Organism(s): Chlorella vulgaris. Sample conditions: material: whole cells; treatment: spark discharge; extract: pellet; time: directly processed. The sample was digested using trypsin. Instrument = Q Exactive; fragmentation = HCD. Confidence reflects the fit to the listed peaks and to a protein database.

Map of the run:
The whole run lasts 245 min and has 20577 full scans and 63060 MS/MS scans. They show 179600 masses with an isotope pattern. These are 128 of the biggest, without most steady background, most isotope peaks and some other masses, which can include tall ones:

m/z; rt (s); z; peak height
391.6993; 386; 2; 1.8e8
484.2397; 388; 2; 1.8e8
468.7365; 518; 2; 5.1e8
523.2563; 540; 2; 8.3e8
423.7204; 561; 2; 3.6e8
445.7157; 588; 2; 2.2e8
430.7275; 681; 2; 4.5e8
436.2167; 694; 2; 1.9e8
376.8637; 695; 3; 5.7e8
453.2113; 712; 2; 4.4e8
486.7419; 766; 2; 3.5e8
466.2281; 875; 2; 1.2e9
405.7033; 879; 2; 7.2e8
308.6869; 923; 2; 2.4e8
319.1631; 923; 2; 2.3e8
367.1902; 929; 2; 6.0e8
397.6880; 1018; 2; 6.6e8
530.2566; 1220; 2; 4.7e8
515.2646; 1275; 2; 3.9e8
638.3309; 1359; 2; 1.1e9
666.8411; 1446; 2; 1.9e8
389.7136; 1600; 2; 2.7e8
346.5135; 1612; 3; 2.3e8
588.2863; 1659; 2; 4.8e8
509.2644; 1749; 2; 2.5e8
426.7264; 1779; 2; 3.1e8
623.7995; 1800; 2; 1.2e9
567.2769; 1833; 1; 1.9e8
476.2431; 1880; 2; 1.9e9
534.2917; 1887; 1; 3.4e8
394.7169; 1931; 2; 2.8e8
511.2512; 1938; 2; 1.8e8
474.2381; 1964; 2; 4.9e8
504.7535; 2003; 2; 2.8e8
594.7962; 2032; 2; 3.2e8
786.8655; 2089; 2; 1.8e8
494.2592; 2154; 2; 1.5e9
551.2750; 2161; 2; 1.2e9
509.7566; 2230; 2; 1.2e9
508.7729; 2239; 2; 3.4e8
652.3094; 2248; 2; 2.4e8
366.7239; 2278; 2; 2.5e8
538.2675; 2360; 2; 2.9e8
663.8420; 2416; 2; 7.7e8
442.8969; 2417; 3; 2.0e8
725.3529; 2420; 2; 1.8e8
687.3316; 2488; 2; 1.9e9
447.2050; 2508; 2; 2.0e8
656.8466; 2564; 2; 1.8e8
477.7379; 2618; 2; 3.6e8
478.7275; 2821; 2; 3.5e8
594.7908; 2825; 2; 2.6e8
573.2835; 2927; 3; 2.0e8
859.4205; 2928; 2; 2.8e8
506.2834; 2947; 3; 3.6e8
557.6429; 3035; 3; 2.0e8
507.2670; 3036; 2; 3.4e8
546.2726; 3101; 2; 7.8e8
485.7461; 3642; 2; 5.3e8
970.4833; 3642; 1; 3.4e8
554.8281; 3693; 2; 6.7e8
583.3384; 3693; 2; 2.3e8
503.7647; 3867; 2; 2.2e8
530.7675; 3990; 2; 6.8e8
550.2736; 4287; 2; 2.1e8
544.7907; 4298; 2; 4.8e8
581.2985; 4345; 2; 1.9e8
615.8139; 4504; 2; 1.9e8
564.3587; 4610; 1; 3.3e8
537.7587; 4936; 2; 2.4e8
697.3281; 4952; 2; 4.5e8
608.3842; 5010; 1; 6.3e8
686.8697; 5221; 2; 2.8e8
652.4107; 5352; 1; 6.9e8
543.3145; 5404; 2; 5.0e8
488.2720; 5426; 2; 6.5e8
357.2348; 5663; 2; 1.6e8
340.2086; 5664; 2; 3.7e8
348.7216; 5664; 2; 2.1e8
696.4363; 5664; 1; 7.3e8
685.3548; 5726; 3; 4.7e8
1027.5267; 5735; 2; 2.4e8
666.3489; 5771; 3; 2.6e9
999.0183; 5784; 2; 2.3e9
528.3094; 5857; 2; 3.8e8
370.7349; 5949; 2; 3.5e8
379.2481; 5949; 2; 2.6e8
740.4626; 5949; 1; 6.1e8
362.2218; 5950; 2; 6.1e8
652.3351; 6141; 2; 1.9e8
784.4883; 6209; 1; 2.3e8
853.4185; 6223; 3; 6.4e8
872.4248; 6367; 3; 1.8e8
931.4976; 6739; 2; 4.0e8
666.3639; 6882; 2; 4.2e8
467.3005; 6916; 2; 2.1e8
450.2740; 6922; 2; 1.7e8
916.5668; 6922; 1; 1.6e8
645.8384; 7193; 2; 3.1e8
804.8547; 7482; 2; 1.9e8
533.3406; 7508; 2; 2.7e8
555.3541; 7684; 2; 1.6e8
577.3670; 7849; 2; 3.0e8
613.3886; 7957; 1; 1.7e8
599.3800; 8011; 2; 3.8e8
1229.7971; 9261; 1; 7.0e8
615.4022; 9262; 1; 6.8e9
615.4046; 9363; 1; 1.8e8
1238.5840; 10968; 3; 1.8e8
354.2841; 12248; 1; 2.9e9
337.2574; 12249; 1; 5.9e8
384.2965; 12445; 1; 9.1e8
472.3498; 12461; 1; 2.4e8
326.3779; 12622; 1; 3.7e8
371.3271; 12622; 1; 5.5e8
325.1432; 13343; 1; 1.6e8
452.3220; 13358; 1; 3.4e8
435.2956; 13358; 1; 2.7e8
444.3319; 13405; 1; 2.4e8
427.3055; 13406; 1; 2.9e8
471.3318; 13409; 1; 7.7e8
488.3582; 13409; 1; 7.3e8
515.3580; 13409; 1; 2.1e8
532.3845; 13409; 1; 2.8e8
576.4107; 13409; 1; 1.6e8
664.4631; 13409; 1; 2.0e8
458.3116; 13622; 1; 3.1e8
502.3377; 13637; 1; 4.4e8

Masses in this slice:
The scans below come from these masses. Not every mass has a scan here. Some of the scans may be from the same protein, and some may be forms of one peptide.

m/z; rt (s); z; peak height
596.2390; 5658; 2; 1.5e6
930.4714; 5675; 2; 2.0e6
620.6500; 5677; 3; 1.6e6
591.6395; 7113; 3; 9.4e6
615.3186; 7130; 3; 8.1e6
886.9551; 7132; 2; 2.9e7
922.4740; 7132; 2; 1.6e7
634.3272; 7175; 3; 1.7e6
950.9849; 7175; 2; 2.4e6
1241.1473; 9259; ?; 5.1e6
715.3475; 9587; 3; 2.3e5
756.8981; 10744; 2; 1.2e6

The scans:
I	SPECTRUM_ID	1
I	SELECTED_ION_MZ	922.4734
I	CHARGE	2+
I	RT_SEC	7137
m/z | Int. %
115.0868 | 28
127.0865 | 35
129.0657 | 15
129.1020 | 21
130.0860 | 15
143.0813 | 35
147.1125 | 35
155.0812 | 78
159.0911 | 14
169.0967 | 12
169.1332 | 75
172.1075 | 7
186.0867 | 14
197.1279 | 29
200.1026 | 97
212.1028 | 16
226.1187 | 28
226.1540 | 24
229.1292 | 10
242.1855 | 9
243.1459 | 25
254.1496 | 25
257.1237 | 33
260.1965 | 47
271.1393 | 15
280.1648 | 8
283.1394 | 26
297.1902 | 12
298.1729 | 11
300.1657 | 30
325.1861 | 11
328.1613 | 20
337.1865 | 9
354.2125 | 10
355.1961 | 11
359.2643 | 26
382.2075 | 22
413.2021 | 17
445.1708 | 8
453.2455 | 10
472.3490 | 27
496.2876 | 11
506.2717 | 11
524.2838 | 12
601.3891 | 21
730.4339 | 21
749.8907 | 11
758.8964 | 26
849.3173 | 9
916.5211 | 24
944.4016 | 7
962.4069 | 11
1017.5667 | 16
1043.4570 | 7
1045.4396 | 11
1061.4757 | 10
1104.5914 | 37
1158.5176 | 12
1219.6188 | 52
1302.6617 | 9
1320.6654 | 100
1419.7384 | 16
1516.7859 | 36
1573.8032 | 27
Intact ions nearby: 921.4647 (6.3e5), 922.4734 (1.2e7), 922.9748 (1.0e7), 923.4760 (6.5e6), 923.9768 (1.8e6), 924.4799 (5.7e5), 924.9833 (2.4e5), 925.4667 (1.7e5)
Top hit: AAGAGPVTDSTWEELVLK [99%]
Source protein: Thioredoxin domain-containing protein (D9Q98_004312, A0A9D4TS18)
Fragment annotation: a2 115.0868; int(GP-28) 127.0865; int(AG) 129.0657; y1-18 129.1020; y1-17 130.0860; b2 143.0813; y1 147.1125; int(GP) 155.0812; immonium W 159.0911; int(PV-28) 169.1332; a3 172.1075; int(GAG) 186.0867; int(PV) 197.1279; b3 200.1026; int(AGP) 226.1187; y2-18 242.1855; a4 243.1459; int(GPV) 254.1496; int(AGAG) 257.1237; y2 260.1965; b4 271.1393; int(PVT-18) 280.1648; int(GAGP) 283.1394; int(PVT) 298.1729; a5 300.1657; int(AGPV) 325.1861; b5 328.1613; int(GPVT) 355.1961; y3 359.2643; int(PVTD) 413.2021; int(WEE) 445.1708; y4 472.3490; a7 496.2876; b7-18 506.2717; b7 524.2838; y5 601.3891; y6 730.4339; y13-18^2+ 749.8907; y13^2+ 758.8964; y7 916.5211; y8 1017.5667; y9 1104.5914; y10 1219.6188; y11-18 1302.6617; y11 1320.6654; y12 1419.7384; y13 1516.7859; y14 1573.8032

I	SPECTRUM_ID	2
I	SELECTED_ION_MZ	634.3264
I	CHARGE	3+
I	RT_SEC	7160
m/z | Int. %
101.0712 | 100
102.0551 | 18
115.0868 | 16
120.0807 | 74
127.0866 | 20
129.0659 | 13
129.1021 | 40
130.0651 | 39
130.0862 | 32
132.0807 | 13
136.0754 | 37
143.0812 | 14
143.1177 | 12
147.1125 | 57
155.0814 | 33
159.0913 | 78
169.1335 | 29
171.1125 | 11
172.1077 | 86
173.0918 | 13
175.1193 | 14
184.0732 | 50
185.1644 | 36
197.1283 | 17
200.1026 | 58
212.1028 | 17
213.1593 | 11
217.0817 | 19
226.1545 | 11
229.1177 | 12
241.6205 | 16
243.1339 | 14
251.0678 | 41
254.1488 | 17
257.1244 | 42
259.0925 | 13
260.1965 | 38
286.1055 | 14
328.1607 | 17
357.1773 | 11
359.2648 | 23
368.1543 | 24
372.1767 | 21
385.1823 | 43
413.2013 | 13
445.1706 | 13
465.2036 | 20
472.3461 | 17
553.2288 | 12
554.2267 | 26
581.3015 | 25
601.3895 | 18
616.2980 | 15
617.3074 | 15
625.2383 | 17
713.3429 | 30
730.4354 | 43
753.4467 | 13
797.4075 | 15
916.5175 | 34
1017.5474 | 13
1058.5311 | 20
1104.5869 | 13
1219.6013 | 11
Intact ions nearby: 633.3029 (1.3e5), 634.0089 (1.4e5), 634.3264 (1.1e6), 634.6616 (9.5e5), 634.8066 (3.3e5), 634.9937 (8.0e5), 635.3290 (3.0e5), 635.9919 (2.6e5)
Relative to scan 1, this peptide measures about 57.03 Da heavier. Recurring here: that scan's y3, y4, y5, y6, y7, y8, y9 and y10. Shifted by that mass: that scan's b2 to 200.1026, b3 to 257.1244, b4 to 328.1607, b5 to 385.1823, b7 to 581.3015.
Top hit: [Carbamidomethyl]-AAGAGPVTDSTWEELVLK [90%]
Source protein: Thioredoxin domain-containing protein (D9Q98_004312, A0A9D4TS18)
Fragment annotation: a1 101.0712; immonium E 102.0551; int(GP-28) 127.0866; b1 129.0659; y1-18 129.1021; y1-17 130.0862; y1 147.1125; int(GP) 155.0814; immonium W 159.0913; int(PV-28) 169.1335; a2 172.1077; int(LV-28) 185.1644; int(PV) 197.1283; b2 200.1026; int(LV) 213.1593; int(TD) 217.0817; int(EL) 243.1339; int(GPV) 254.1488; b3 257.1244; int(EE) 259.0925; y2 260.1965; b4 328.1607; y3 359.2648; int(EEL) 372.1767; b5 385.1823; int(PVTD) 413.2013; int(WEE) 445.1706; y4 472.3461; b7 581.3015; y5 601.3895; y6 730.4354; y7 916.5175; y8 1017.5474; y9 1104.5869; y10 1219.6013

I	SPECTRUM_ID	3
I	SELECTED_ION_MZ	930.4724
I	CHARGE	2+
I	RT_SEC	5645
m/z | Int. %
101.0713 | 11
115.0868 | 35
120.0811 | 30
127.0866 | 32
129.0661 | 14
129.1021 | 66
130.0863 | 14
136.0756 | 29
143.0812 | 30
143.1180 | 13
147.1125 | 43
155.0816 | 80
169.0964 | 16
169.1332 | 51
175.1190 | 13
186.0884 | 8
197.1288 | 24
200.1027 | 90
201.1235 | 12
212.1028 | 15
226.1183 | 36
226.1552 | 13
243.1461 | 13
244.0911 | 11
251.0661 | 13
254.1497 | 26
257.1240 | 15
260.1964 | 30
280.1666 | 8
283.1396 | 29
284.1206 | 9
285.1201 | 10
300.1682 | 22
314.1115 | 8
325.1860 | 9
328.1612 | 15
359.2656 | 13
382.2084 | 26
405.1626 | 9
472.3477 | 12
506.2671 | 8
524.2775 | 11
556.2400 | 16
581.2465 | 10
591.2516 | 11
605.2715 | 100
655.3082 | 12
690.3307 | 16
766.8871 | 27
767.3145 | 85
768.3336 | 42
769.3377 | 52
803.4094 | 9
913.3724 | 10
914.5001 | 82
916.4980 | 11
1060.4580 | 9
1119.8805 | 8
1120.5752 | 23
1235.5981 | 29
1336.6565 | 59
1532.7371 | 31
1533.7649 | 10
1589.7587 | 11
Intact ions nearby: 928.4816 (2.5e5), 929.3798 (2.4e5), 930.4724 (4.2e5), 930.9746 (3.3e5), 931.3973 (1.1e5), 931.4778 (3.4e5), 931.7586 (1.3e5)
Relative to scan 1, the neutral mass is about 16.00 Da heavier. Recurring here: scan 1's b2, b3, b5, b7, y1, y2, y3 and y4. Shifted by that mass, divided by the ion's charge: that scan's y9 to 1120.5752, y10 to 1235.5981, y11 to 1336.6565, y13^2+ to 766.8871.
Top hit: AAGAGPVTDSTW[Oxidation]EELVLK [60%]
Source protein: Thioredoxin domain-containing protein (D9Q98_004312, A0A9D4TS18), if the peptide is right
Fragment annotation: a2 115.0868; y1-18 129.1021; y1-17 130.0863; b2 143.0812; y1 147.1125; int(GAG) 186.0884; b3 200.1027; int(AGP) 226.1183; int(GPV) 254.1497; int(AGAG) 257.1240; y2 260.1964; int(GAGP) 283.1396; a5 300.1682; int(AGPV) 325.1860; b5 328.1612; y3 359.2656; int(TDST) 405.1626; y4 472.3477; b7-18 506.2671; b7 524.2775; y13^2+ 766.8871; y7-18 914.5001; y9 1120.5752; y10 1235.5981; y11 1336.6565

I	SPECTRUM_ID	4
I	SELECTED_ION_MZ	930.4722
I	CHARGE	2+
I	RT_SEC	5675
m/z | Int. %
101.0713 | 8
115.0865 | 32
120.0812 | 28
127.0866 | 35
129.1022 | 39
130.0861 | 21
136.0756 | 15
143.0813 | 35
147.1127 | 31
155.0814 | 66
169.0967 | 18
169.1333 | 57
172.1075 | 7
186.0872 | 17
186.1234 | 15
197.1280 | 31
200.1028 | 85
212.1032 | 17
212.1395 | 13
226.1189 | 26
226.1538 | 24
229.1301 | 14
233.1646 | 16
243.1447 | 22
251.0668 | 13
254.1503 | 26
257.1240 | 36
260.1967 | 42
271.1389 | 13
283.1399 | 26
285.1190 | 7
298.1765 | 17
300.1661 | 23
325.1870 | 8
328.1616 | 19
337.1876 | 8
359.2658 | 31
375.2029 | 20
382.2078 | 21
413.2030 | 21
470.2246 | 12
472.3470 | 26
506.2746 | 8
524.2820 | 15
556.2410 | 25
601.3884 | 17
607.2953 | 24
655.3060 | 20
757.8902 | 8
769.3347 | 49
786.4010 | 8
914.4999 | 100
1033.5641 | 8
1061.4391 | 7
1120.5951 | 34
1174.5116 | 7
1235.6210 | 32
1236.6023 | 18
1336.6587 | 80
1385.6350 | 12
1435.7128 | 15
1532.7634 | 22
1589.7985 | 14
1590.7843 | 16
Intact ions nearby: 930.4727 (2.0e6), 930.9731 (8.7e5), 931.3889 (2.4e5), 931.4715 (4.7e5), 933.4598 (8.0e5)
Against scan 1, the neutral mass is about 16.00 Da heavier. Shared peaks include that scan's b4, b5, b7, y1, y2, y3, y4 and y5. Shifted by that mass: scan 1's y8 to 1033.5641, y9 to 1120.5951, y10 to 1235.6210, y11 to 1336.6587, y12 to 1435.7128.
Top hit: AAGAGPVTDSTW[Oxidation]EELVLK [70%]
Source protein: Thioredoxin domain-containing protein (D9Q98_004312, A0A9D4TS18), if the peptide is right
Fragment annotation: a2 115.0865; int(GP-28) 127.0866; y1-18 129.1022; y1-17 130.0861; b2 143.0813; y1 147.1127; int(GP) 155.0814; int(PV-28) 169.1333; a3 172.1075; int(GAG) 186.0872; int(PV) 197.1280; b3 200.1028; int(AGP) 226.1189; a4 243.1447; int(GPV) 254.1503; int(AGAG) 257.1240; y2 260.1967; b4 271.1389; int(GAGP) 283.1399; int(PVT) 298.1765; a5 300.1661; int(AGPV) 325.1870; b5 328.1616; y3 359.2658; int(PVTD) 413.2030; y4 472.3470; b7-18 506.2746; b7 524.2820; y5 601.3884; y13-18^2+ 757.8902; y14-18^2+ 786.4010; y7-18 914.4999; y8 1033.5641; y9 1120.5951; y10 1235.6210; y11 1336.6587; y12 1435.7128; y13 1532.7634; y14 1589.7985

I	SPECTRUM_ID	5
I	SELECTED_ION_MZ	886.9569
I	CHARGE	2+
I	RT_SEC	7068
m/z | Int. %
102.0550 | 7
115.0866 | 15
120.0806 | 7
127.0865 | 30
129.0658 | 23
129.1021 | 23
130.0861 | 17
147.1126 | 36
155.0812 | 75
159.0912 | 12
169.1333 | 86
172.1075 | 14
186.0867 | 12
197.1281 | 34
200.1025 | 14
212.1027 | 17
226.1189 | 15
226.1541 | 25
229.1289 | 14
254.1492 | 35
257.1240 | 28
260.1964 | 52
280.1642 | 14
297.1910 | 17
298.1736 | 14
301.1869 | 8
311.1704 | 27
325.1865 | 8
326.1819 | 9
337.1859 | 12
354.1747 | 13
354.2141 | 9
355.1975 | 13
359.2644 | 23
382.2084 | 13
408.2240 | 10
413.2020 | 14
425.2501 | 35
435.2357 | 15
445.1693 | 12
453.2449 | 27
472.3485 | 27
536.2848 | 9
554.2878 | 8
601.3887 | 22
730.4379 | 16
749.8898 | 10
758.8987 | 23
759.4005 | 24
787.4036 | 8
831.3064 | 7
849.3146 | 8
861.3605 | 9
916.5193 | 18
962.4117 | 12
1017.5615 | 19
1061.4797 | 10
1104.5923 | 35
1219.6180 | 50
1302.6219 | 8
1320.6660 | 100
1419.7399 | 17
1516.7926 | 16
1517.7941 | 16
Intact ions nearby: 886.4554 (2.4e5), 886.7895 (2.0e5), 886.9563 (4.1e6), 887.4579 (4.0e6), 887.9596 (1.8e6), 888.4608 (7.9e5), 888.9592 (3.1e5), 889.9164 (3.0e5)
Against scan 1, the neutral mass is about 71.03 Da lighter. The two peak together, so the shorter may have broken off the longer in the ion source. Shared peaks include scan 1's y7, y8, y9, y10, y11, y12, y13 and y13^2+. Moved by the same mass: that scan's b3 to 129.0658 (b2 here), b4 to 200.1025 (b3 here), b5 to 257.1240 (b4 here), b7 to 453.2449 (b6 here).
Top hit: AGAGPVTDSTWEELVLK [99%]
Source protein: Thioredoxin domain-containing protein (D9Q98_004312, A0A9D4TS18)
Fragment annotation: immonium E 102.0550; int(GP-28) 127.0865; b2 129.0658; y1-18 129.1021; y1-17 130.0861; y1 147.1126; int(GP) 155.0812; immonium W 159.0912; int(PV-28) 169.1333; a3 172.1075; int(GAG) 186.0867; int(PV) 197.1281; b3 200.1025; int(AGP) 226.1189; a4 229.1289; int(GPV) 254.1492; b4 257.1240; y2 260.1964; int(PVT-18) 280.1642; int(PVT) 298.1736; int(AGPV) 325.1865; a5 326.1819; b5 354.1747; int(GPVT) 355.1975; y3 359.2644; int(PVTD) 413.2020; a6 425.2501; b6-18 435.2357; int(WEE) 445.1693; b6 453.2449; y4 472.3485; b7-18 536.2848; b7 554.2878; y5 601.3887; y6 730.4379; y13-18^2+ 749.8898; y13^2+ 758.8987; y13^2+ M+1 759.4005; y14^2+ 787.4036; y7 916.5193; y8 1017.5615; y9 1104.5923; y10 1219.6180; y11 1320.6660; y12 1419.7399; y13 1516.7926; y13 M+1 1517.7941

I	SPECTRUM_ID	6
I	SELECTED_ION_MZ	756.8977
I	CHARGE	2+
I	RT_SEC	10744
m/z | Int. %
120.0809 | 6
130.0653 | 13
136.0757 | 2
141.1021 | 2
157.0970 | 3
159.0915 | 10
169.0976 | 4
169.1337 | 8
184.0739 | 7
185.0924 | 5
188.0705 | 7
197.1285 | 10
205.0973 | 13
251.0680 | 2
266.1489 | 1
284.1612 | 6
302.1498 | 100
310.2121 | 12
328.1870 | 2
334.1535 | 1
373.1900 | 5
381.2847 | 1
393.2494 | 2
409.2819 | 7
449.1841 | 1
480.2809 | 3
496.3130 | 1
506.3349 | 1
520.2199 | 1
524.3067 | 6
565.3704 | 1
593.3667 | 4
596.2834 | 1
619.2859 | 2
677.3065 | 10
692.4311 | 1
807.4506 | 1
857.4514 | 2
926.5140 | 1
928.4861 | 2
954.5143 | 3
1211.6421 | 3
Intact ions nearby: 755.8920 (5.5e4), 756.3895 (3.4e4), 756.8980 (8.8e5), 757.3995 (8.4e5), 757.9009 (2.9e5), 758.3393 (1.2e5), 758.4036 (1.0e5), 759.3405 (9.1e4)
Top hit: SPVPVLVDFWAPW [99%]
Source protein: Thioredoxin domain-containing protein (D9Q98_004312, A0A9D4TS18)
Fragment annotation: immonium F 120.0809; int(AP-28) 141.1021; a2 157.0970; immonium W 159.0915; int(AP) 169.0976; int(PV-28) 169.1337; b2 185.0924; int(PV) 197.1285; y1 205.0973; b3-18 266.1489; b3 284.1612; y2 302.1498; int(PVL) 310.2121; int(LVD) 328.1870; int(FW) 334.1535; y3 373.1900; int(PVPV) 393.2494; int(VPVL) 409.2819; int(DFW) 449.1841; b5 480.2809; int(PVPVL) 506.3349; int(DFWA) 520.2199; int(PVLVD) 524.3067; a6 565.3704; b6 593.3667; b7 692.4311; b8 807.4506; b9 954.5143; b11 1211.6421

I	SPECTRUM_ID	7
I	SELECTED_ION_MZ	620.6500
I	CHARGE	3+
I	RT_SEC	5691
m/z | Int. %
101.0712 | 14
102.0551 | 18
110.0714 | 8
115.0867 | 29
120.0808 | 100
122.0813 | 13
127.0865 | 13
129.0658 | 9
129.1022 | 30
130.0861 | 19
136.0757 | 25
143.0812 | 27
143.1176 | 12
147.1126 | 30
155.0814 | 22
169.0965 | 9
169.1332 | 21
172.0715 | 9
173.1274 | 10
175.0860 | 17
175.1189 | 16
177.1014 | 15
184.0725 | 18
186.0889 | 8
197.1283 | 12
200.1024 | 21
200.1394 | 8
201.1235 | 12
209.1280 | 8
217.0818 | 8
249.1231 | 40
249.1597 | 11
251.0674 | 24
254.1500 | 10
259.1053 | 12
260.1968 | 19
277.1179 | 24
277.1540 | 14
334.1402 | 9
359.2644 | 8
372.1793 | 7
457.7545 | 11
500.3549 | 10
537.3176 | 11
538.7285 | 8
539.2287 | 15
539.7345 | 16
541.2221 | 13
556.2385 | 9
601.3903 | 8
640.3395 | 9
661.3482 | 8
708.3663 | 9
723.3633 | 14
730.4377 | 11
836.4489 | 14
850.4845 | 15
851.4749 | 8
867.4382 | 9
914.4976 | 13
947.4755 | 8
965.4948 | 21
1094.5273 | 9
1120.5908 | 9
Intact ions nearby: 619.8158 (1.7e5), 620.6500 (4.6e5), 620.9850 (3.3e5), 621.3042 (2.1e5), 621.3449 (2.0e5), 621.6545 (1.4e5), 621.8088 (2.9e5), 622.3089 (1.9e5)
Top hit: AAGAGPVTDSTW[Oxidation]EELVLK [40%]
Source protein: Thioredoxin domain-containing protein (D9Q98_004312, A0A9D4TS18), if the peptide is right
Fragment annotation: immonium E 102.0551; a2 115.0867; y1-18 129.1022; y1-17 130.0861; b2 143.0812; y1 147.1126; int(GAG) 186.0889; b3 200.1024; int(GPV) 254.1500; y2 260.1968; y3 359.2644; y7-18^2+ 457.7545; y5 601.3903; y6 730.4377; y7-18 914.4976; y9 1120.5908

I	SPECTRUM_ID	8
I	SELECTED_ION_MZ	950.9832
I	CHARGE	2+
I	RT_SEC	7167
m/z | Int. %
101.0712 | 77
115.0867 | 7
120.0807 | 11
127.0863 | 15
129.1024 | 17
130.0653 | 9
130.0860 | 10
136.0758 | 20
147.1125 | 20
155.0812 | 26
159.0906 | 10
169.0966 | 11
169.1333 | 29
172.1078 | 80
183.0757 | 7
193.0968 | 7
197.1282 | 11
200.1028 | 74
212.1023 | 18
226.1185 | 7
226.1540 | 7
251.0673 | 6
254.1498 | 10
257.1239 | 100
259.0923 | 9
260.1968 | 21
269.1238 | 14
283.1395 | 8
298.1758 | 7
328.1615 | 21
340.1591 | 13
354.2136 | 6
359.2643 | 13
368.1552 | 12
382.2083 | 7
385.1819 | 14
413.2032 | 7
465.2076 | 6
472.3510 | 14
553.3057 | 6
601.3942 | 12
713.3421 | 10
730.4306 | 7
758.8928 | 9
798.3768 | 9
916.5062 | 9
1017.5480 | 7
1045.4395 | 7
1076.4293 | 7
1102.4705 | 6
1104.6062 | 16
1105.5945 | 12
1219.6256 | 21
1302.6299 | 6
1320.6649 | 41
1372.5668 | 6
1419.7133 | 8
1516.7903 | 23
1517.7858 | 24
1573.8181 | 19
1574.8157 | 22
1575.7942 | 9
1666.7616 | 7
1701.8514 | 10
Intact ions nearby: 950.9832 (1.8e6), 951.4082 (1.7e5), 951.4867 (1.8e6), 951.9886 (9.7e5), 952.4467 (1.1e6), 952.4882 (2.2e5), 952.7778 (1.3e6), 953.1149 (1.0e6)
Same neutral mass as scan 2, at another charge and at about the same time. Shared peaks include that scan's y3, y4, y5, y6, y7, y8, y9 and y10.
Top hit: [Carbamidomethyl]-AAGAGPVTDSTWEELVLK [55%]
Source protein: Thioredoxin domain-containing protein (D9Q98_004312, A0A9D4TS18), if the peptide is right
Fragment annotation: a1 101.0712; int(GP-28) 127.0863; y1-18 129.1024; y1-17 130.0860; y1 147.1125; int(GP) 155.0812; immonium W 159.0906; int(PV-28) 169.1333; a2 172.1078; int(PV) 197.1282; b2 200.1028; int(AGP) 226.1185; int(GPV) 254.1498; b3 257.1239; int(EE) 259.0923; y2 260.1968; int(GAGP) 283.1395; int(PVT) 298.1758; b4 328.1615; y3 359.2643; b5 385.1819; int(PVTD) 413.2032; y4 472.3510; y5 601.3942; y6 730.4306; y13^2+ 758.8928; y7 916.5062; y8 1017.5480; y9 1104.6062; y10 1219.6256; y11 1320.6649; y12 1419.7133; y13 1516.7903; y13 M+1 1517.7858; y14 1573.8181; y14 M+1 1574.8157; y16 1701.8514

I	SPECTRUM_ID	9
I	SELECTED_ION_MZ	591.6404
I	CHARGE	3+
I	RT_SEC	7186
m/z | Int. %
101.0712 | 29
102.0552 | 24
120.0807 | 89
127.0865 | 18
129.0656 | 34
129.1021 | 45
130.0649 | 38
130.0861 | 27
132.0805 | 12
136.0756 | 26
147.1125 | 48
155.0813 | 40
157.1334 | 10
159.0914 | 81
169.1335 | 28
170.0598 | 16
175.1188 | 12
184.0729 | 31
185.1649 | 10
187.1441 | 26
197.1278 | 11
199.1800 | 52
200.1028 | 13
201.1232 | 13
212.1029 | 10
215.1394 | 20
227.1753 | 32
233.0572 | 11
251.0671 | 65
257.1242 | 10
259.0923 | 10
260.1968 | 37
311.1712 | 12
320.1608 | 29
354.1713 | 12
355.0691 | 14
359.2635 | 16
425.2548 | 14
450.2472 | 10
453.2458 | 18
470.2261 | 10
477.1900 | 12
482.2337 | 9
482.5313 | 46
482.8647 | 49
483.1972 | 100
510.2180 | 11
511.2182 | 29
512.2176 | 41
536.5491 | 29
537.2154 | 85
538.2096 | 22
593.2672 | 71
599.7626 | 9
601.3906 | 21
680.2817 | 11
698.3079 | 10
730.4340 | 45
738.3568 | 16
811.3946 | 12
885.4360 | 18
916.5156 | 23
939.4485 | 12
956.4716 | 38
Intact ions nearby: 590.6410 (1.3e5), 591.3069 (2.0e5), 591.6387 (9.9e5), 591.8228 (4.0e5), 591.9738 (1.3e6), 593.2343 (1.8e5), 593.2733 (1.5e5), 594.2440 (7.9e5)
The same neutral mass as scan 5, at another charge, but 2 min later. Recurring here: scan 5's b4, b6, y1, y2, y3, y5, y6 and y7.
Top hit: AGAGPVTDSTWEELVLK [99%]
Source protein: Thioredoxin domain-containing protein (D9Q98_004312, A0A9D4TS18)
Fragment annotation: a2 101.0712; immonium E 102.0552; b2 129.0656; y1-18 129.1021; y1-17 130.0861; y1 147.1125; immonium W 159.0914; b3 200.1028; b4 257.1242; y2 260.1968; y3 359.2635; y7-17^2+ 450.2472; b6 453.2458; y5 601.3906; y6 730.4340; y7 916.5156

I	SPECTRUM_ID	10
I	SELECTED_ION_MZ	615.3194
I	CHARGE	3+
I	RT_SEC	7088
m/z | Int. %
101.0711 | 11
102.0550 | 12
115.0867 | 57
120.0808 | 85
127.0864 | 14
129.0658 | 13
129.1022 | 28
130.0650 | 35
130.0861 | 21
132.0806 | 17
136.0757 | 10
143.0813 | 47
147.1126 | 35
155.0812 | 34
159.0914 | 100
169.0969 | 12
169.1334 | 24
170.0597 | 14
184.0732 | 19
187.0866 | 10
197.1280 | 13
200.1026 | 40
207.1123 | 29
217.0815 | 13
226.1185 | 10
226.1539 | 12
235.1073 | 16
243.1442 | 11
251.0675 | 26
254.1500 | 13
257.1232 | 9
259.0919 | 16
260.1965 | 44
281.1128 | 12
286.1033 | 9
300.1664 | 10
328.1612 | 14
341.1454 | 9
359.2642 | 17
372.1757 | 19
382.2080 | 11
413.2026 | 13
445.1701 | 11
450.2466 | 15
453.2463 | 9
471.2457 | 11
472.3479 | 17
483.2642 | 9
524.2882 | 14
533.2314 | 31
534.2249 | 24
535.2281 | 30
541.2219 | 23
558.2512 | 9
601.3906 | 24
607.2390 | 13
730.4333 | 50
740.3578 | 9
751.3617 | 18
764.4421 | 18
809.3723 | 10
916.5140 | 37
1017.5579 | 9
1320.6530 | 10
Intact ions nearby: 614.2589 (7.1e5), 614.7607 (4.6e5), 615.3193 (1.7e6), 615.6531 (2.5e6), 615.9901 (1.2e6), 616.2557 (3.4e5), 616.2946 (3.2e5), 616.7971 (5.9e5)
The same neutral mass as scan 1, in a different charge state. Recurring here: that scan's y1, y2, y3, y4, y5, y6, y7 and y8.
Top hit: AAGAGPVTDSTWEELVLK [99%]
Source protein: Thioredoxin domain-containing protein (D9Q98_004312, A0A9D4TS18)
Fragment annotation: int(AG-28) 101.0711; immonium E 102.0550; a2 115.0867; int(GP-28) 127.0864; int(AG) 129.0658; y1-18 129.1022; y1-17 130.0861; b2 143.0813; y1 147.1126; int(GP) 155.0812; immonium W 159.0914; int(PV-28) 169.1334; int(PV) 197.1280; b3 200.1026; int(TD) 217.0815; int(AGP) 226.1185; int(GPV) 254.1500; int(AGAG) 257.1232; int(EE) 259.0919; y2 260.1965; a5 300.1664; b5 328.1612; y3 359.2642; int(EEL) 372.1757; int(PVTD) 413.2026; int(WEE) 445.1701; y7-17^2+ 450.2466; int(EELV) 471.2457; y4 472.3479; int(WEEL) 558.2512; y5 601.3906; y6 730.4333; b9 740.3578; b10-18 809.3723; y7 916.5140; y8 1017.5579

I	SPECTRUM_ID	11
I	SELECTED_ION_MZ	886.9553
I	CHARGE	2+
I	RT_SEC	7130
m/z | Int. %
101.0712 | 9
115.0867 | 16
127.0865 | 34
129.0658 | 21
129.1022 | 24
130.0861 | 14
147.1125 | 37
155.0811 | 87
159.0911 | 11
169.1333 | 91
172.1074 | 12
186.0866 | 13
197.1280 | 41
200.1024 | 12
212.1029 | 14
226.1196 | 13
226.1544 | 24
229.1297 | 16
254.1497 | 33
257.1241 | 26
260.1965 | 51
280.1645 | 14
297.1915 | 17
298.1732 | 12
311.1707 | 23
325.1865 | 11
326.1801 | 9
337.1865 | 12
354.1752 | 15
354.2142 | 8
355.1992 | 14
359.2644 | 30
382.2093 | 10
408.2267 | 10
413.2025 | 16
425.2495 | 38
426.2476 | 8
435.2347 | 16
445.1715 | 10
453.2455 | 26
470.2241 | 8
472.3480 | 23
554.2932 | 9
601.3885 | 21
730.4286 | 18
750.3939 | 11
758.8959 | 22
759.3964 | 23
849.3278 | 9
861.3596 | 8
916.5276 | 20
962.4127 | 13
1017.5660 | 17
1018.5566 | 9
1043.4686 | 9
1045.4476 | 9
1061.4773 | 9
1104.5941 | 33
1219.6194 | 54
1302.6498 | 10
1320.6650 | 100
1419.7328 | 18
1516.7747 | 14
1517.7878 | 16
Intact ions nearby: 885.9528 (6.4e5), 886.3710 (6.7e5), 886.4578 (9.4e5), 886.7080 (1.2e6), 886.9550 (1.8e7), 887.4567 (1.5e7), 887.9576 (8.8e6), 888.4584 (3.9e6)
The same precursor as scan 5. Shared peaks include that scan's y6, y8, y9, y10, y11, y12, y13 and y13^2+.
Top hit: AGAGPVTDSTWEELVLK [99%]
Source protein: Thioredoxin domain-containing protein (D9Q98_004312, A0A9D4TS18)
Fragment annotation: a2 101.0712; int(GP-28) 127.0865; b2 129.0658; y1-18 129.1022; y1-17 130.0861; y1 147.1125; int(GP) 155.0811; immonium W 159.0911; int(PV-28) 169.1333; a3 172.1074; int(GAG) 186.0866; int(PV) 197.1280; b3 200.1024; int(AGP) 226.1196; a4 229.1297; int(GPV) 254.1497; b4 257.1241; y2 260.1965; int(PVT-18) 280.1645; int(PVT) 298.1732; int(AGPV) 325.1865; a5 326.1801; b5 354.1752; int(GPVT) 355.1992; y3 359.2644; int(PVTD) 413.2025; a6 425.2495; b6-18 435.2347; int(WEE) 445.1715; b6 453.2455; y4 472.3480; b7 554.2932; y5 601.3885; y6 730.4286; y13^2+ 758.8959; y13^2+ M+1 759.3964; y8 1017.5660; b11 1043.4686; y9 1104.5941; y10 1219.6194; y11-18 1302.6498; y11 1320.6650; y12 1419.7328; y13 1516.7747; y13 M+1 1517.7878

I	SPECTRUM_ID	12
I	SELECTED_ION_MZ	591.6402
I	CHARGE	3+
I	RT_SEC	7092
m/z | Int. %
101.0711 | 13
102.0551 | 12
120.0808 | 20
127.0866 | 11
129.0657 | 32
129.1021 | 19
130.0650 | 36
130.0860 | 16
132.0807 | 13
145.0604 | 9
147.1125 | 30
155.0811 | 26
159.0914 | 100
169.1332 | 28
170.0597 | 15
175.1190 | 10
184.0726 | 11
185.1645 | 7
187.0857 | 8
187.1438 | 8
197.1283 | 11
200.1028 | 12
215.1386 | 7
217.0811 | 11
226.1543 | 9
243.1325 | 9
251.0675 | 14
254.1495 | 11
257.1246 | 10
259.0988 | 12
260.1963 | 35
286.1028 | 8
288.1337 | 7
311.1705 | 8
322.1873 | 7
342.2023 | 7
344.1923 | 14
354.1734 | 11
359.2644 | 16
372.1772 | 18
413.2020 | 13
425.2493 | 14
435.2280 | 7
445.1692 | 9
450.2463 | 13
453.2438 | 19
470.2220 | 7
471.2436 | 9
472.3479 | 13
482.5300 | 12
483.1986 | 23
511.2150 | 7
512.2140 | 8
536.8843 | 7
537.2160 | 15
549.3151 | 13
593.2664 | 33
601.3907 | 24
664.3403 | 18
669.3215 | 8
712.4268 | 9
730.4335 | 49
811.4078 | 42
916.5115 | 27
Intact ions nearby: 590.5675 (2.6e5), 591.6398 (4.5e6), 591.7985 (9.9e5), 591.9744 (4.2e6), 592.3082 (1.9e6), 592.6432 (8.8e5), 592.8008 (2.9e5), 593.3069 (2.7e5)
Same neutral mass as scan 5, at another charge and at about the same time. The peaks in common include scan 5's b6, y1, y2, y3, y4, y5, y6 and y7.
Top hit: AGAGPVTDSTWEELVLK [99%]
Source protein: Thioredoxin domain-containing protein (D9Q98_004312, A0A9D4TS18)
Fragment annotation: a2 101.0711; immonium E 102.0551; int(GP-28) 127.0866; b2 129.0657; y1-18 129.1021; y1-17 130.0860; y1 147.1125; int(GP) 155.0811; immonium W 159.0914; int(PV-28) 169.1332; int(PV) 197.1283; b3 200.1028; int(EL-28) 215.1386; int(TD) 217.0811; int(EL) 243.1325; int(GPV) 254.1495; b4 257.1246; y2 260.1963; int(TW) 288.1337; int(ELV) 342.2023; b5 354.1734; y3 359.2644; int(EEL) 372.1772; int(PVTD) 413.2020; a6 425.2493; int(WEE) 445.1692; y7-17^2+ 450.2463; b6 453.2438; int(EELV) 471.2436; y4 472.3479; y5 601.3907; b8 669.3215; y6-18 712.4268; y6 730.4335; y7 916.5115

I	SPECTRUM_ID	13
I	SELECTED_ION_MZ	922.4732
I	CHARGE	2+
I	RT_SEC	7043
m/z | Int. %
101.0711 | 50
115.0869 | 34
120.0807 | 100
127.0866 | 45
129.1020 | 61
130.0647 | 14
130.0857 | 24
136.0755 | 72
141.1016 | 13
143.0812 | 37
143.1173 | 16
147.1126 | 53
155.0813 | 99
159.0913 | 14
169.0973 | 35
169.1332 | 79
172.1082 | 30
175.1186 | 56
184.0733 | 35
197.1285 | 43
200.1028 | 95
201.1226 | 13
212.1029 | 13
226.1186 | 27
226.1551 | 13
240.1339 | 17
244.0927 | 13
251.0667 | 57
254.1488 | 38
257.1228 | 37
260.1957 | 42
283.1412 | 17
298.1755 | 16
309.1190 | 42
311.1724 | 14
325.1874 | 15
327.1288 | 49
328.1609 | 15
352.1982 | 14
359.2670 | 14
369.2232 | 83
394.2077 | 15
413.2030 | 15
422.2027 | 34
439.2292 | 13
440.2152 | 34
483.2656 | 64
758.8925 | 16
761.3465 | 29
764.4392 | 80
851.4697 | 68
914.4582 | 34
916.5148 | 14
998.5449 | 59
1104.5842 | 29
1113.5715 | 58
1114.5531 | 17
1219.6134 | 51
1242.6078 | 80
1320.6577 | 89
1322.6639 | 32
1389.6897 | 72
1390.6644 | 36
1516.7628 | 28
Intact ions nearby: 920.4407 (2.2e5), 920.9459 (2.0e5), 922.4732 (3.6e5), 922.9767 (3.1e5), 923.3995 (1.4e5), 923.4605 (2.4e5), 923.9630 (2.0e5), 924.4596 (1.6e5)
Same precursor as scan 1, but 2 min earlier. The peaks in common include that scan's y2, y3, y7, y9, y10, y11, y13 and y13^2+.
Top hit: AAGAGPVTDSTWEELVLK [99%]
Source protein: Thioredoxin domain-containing protein (D9Q98_004312, A0A9D4TS18)
Fragment annotation: a2 115.0869; y1-18 129.1020; y1-17 130.0857; b2 143.0812; y1 147.1126; immonium W 159.0913; a3 172.1082; b3 200.1028; int(AGP) 226.1186; int(GPV) 254.1488; int(AGAG) 257.1228; y2 260.1957; int(GAGP) 283.1412; int(PVT) 298.1755; int(AGPV) 325.1874; b5 328.1609; y3 359.2670; int(PVTD) 413.2030; y13^2+ 758.8925; y7 916.5148; y9 1104.5842; y10 1219.6134; y11 1320.6577; y13 1516.7628

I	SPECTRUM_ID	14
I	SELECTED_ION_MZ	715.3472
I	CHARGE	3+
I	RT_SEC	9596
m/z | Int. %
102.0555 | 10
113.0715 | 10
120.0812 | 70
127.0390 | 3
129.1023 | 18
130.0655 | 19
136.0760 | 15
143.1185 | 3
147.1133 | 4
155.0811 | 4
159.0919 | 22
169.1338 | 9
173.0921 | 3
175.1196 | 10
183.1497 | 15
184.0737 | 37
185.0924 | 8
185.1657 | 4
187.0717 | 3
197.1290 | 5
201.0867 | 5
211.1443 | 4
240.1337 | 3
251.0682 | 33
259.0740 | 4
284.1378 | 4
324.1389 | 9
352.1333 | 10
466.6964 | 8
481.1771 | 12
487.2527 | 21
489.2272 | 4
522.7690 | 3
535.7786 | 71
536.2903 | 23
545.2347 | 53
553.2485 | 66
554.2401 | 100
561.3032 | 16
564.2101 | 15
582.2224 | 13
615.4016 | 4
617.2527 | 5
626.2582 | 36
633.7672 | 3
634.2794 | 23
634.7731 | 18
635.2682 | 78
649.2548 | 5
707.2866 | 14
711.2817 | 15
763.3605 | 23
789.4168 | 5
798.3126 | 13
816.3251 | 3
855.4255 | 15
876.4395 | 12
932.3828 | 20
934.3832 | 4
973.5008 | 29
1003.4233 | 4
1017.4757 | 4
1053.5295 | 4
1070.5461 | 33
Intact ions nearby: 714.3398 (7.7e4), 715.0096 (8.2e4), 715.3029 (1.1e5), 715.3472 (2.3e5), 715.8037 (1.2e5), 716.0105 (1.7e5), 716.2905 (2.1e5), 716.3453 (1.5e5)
Top hit: SPVPVLVDFWAPWC[Carbamidomethyl]GPC[Carbamidomethyl]R isolated at M+1 [45%]
Source protein: Thioredoxin domain-containing protein (D9Q98_004312, A0A9D4TS18), if the peptide is right
Fragment annotation: immonium F 120.0812; immonium W 159.0919; y1 175.1196; b2 185.0924; y7^2+ 466.6964; y4 489.2272; y5 649.2548; y7 932.3828; y8 1003.4233

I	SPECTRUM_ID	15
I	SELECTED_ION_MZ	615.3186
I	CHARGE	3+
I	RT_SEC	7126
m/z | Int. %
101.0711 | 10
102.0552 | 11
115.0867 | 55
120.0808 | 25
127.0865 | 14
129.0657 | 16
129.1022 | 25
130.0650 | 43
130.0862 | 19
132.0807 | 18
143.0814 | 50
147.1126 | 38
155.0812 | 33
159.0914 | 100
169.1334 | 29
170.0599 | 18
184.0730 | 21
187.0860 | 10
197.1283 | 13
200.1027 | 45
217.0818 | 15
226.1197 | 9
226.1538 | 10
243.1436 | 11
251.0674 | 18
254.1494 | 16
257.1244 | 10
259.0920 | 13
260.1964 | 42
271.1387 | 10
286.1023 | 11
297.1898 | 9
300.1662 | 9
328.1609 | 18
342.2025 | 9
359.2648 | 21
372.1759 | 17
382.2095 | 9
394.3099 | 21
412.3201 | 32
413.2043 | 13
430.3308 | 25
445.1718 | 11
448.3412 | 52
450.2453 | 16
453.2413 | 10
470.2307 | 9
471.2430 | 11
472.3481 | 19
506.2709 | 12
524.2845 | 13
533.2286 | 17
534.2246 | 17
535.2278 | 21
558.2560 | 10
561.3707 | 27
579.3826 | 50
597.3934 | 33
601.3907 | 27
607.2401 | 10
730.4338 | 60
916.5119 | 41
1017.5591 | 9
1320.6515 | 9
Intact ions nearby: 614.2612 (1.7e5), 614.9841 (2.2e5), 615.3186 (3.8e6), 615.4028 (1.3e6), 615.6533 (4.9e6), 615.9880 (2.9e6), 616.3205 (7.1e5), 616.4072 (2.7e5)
The same neutral mass as scan 1, at another charge and at about the same time. Recurring here: scan 1's y1, y2, y3, y4, y5, y6, y7 and y8.
Top hit: AAGAGPVTDSTWEELVLK [99%]
Source protein: Thioredoxin domain-containing protein (D9Q98_004312, A0A9D4TS18)
Fragment annotation: int(AG-28) 101.0711; immonium E 102.0552; a2 115.0867; int(GP-28) 127.0865; int(AG) 129.0657; y1-18 129.1022; y1-17 130.0862; b2 143.0814; y1 147.1126; int(GP) 155.0812; immonium W 159.0914; int(PV-28) 169.1334; int(PV) 197.1283; b3 200.1027; int(TD) 217.0818; int(AGP) 226.1197; a4 243.1436; int(GPV) 254.1494; int(AGAG) 257.1244; int(EE) 259.0920; y2 260.1964; b4 271.1387; a5 300.1662; b5 328.1609; int(ELV) 342.2025; y3 359.2648; int(EEL) 372.1759; int(PVTD) 413.2043; int(WEE) 445.1718; y7-17^2+ 450.2453; int(EELV) 471.2430; y4 472.3481; b7-18 506.2709; b7 524.2845; int(WEEL) 558.2560; y5 601.3907; y6 730.4338; y7 916.5119; y8 1017.5591

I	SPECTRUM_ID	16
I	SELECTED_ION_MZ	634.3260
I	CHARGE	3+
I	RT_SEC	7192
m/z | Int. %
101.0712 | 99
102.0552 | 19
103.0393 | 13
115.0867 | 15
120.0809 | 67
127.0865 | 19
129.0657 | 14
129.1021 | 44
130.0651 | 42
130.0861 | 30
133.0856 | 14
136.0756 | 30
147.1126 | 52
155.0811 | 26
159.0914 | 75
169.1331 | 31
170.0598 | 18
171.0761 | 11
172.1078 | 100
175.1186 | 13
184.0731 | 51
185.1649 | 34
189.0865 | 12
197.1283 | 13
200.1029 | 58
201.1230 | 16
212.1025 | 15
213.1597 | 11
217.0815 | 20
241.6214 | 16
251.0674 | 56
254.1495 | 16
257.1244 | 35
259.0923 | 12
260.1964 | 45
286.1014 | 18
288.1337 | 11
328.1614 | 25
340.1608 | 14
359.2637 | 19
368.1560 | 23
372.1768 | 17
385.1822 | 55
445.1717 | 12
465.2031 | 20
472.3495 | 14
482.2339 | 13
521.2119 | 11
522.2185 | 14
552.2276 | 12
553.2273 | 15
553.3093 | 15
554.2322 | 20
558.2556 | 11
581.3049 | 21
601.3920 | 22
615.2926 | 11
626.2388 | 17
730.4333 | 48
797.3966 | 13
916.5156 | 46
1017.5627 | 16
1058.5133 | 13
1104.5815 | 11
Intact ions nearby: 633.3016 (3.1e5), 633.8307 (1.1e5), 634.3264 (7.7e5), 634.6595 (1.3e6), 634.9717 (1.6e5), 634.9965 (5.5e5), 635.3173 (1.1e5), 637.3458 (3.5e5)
The same precursor as scan 2. Shared peaks include scan 2's y1, y2, y3, y4, y5, y6, y7 and y8.
Top hit: [Carbamidomethyl]-AAGAGPVTDSTWEELVLK [90%]
Source protein: Thioredoxin domain-containing protein (D9Q98_004312, A0A9D4TS18)
Fragment annotation: a1 101.0712; immonium E 102.0552; int(GP-28) 127.0865; b1 129.0657; y1-18 129.1021; y1-17 130.0861; y1 147.1126; int(GP) 155.0811; immonium W 159.0914; int(PV-28) 169.1331; int(ST-18) 171.0761; a2 172.1078; int(LV-28) 185.1649; int(ST) 189.0865; int(PV) 197.1283; b2 200.1029; int(VT) 201.1230; int(LV) 213.1597; int(TD) 217.0815; int(GPV) 254.1495; b3 257.1244; int(EE) 259.0923; y2 260.1964; int(TW) 288.1337; b4 328.1614; y3 359.2637; int(EEL) 372.1768; b5 385.1822; int(WEE) 445.1717; y4 472.3495; b6 482.2339; a7 553.3093; int(WEEL) 558.2556; b7 581.3049; y5 601.3920; y6 730.4333; y7 916.5156; y8 1017.5627

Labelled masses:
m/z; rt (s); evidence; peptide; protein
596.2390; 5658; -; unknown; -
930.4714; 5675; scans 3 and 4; AAGAGPVTDSTW[Oxidation]EELVLK (uncertain); Thioredoxin domain-containing protein (A0A9D4TS18), if the peptide is right
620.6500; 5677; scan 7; AAGAGPVTDSTW[Oxidation]EELVLK (only a guess); Thioredoxin domain-containing protein (A0A9D4TS18), if the peptide is right
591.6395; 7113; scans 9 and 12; AGAGPVTDSTWEELVLK; Thioredoxin domain-containing protein (A0A9D4TS18)
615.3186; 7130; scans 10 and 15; AAGAGPVTDSTWEELVLK; Thioredoxin domain-containing protein (A0A9D4TS18)
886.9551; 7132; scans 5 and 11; AGAGPVTDSTWEELVLK; Thioredoxin domain-containing protein (A0A9D4TS18)
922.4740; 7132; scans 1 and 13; AAGAGPVTDSTWEELVLK; Thioredoxin domain-containing protein (A0A9D4TS18)
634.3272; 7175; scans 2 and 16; [Carbamidomethyl]-AAGAGPVTDSTWEELVLK; Thioredoxin domain-containing protein (A0A9D4TS18)
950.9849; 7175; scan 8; [Carbamidomethyl]-AAGAGPVTDSTWEELVLK (uncertain); Thioredoxin domain-containing protein (A0A9D4TS18), if the peptide is right
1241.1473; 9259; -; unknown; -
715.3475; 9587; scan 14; SPVPVLVDFWAPWC[Carbamidomethyl]GPC[Carbamidomethyl]R isolated at M+1 (only a guess); Thioredoxin domain-containing protein (A0A9D4TS18), if the peptide is right
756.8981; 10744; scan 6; SPVPVLVDFWAPW; Thioredoxin domain-containing protein (A0A9D4TS18)

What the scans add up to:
- Scans 1, 2, 5, 6, 9, 10, 11, 12, 13, 15 and 16: 3 peptides of Thioredoxin domain-containing protein (D9Q98_004312, A0A9D4TS18). These scans cover residues 57-87 of its 164 residues. Scans 3, 4, 7, 8 and 14 may belong here too.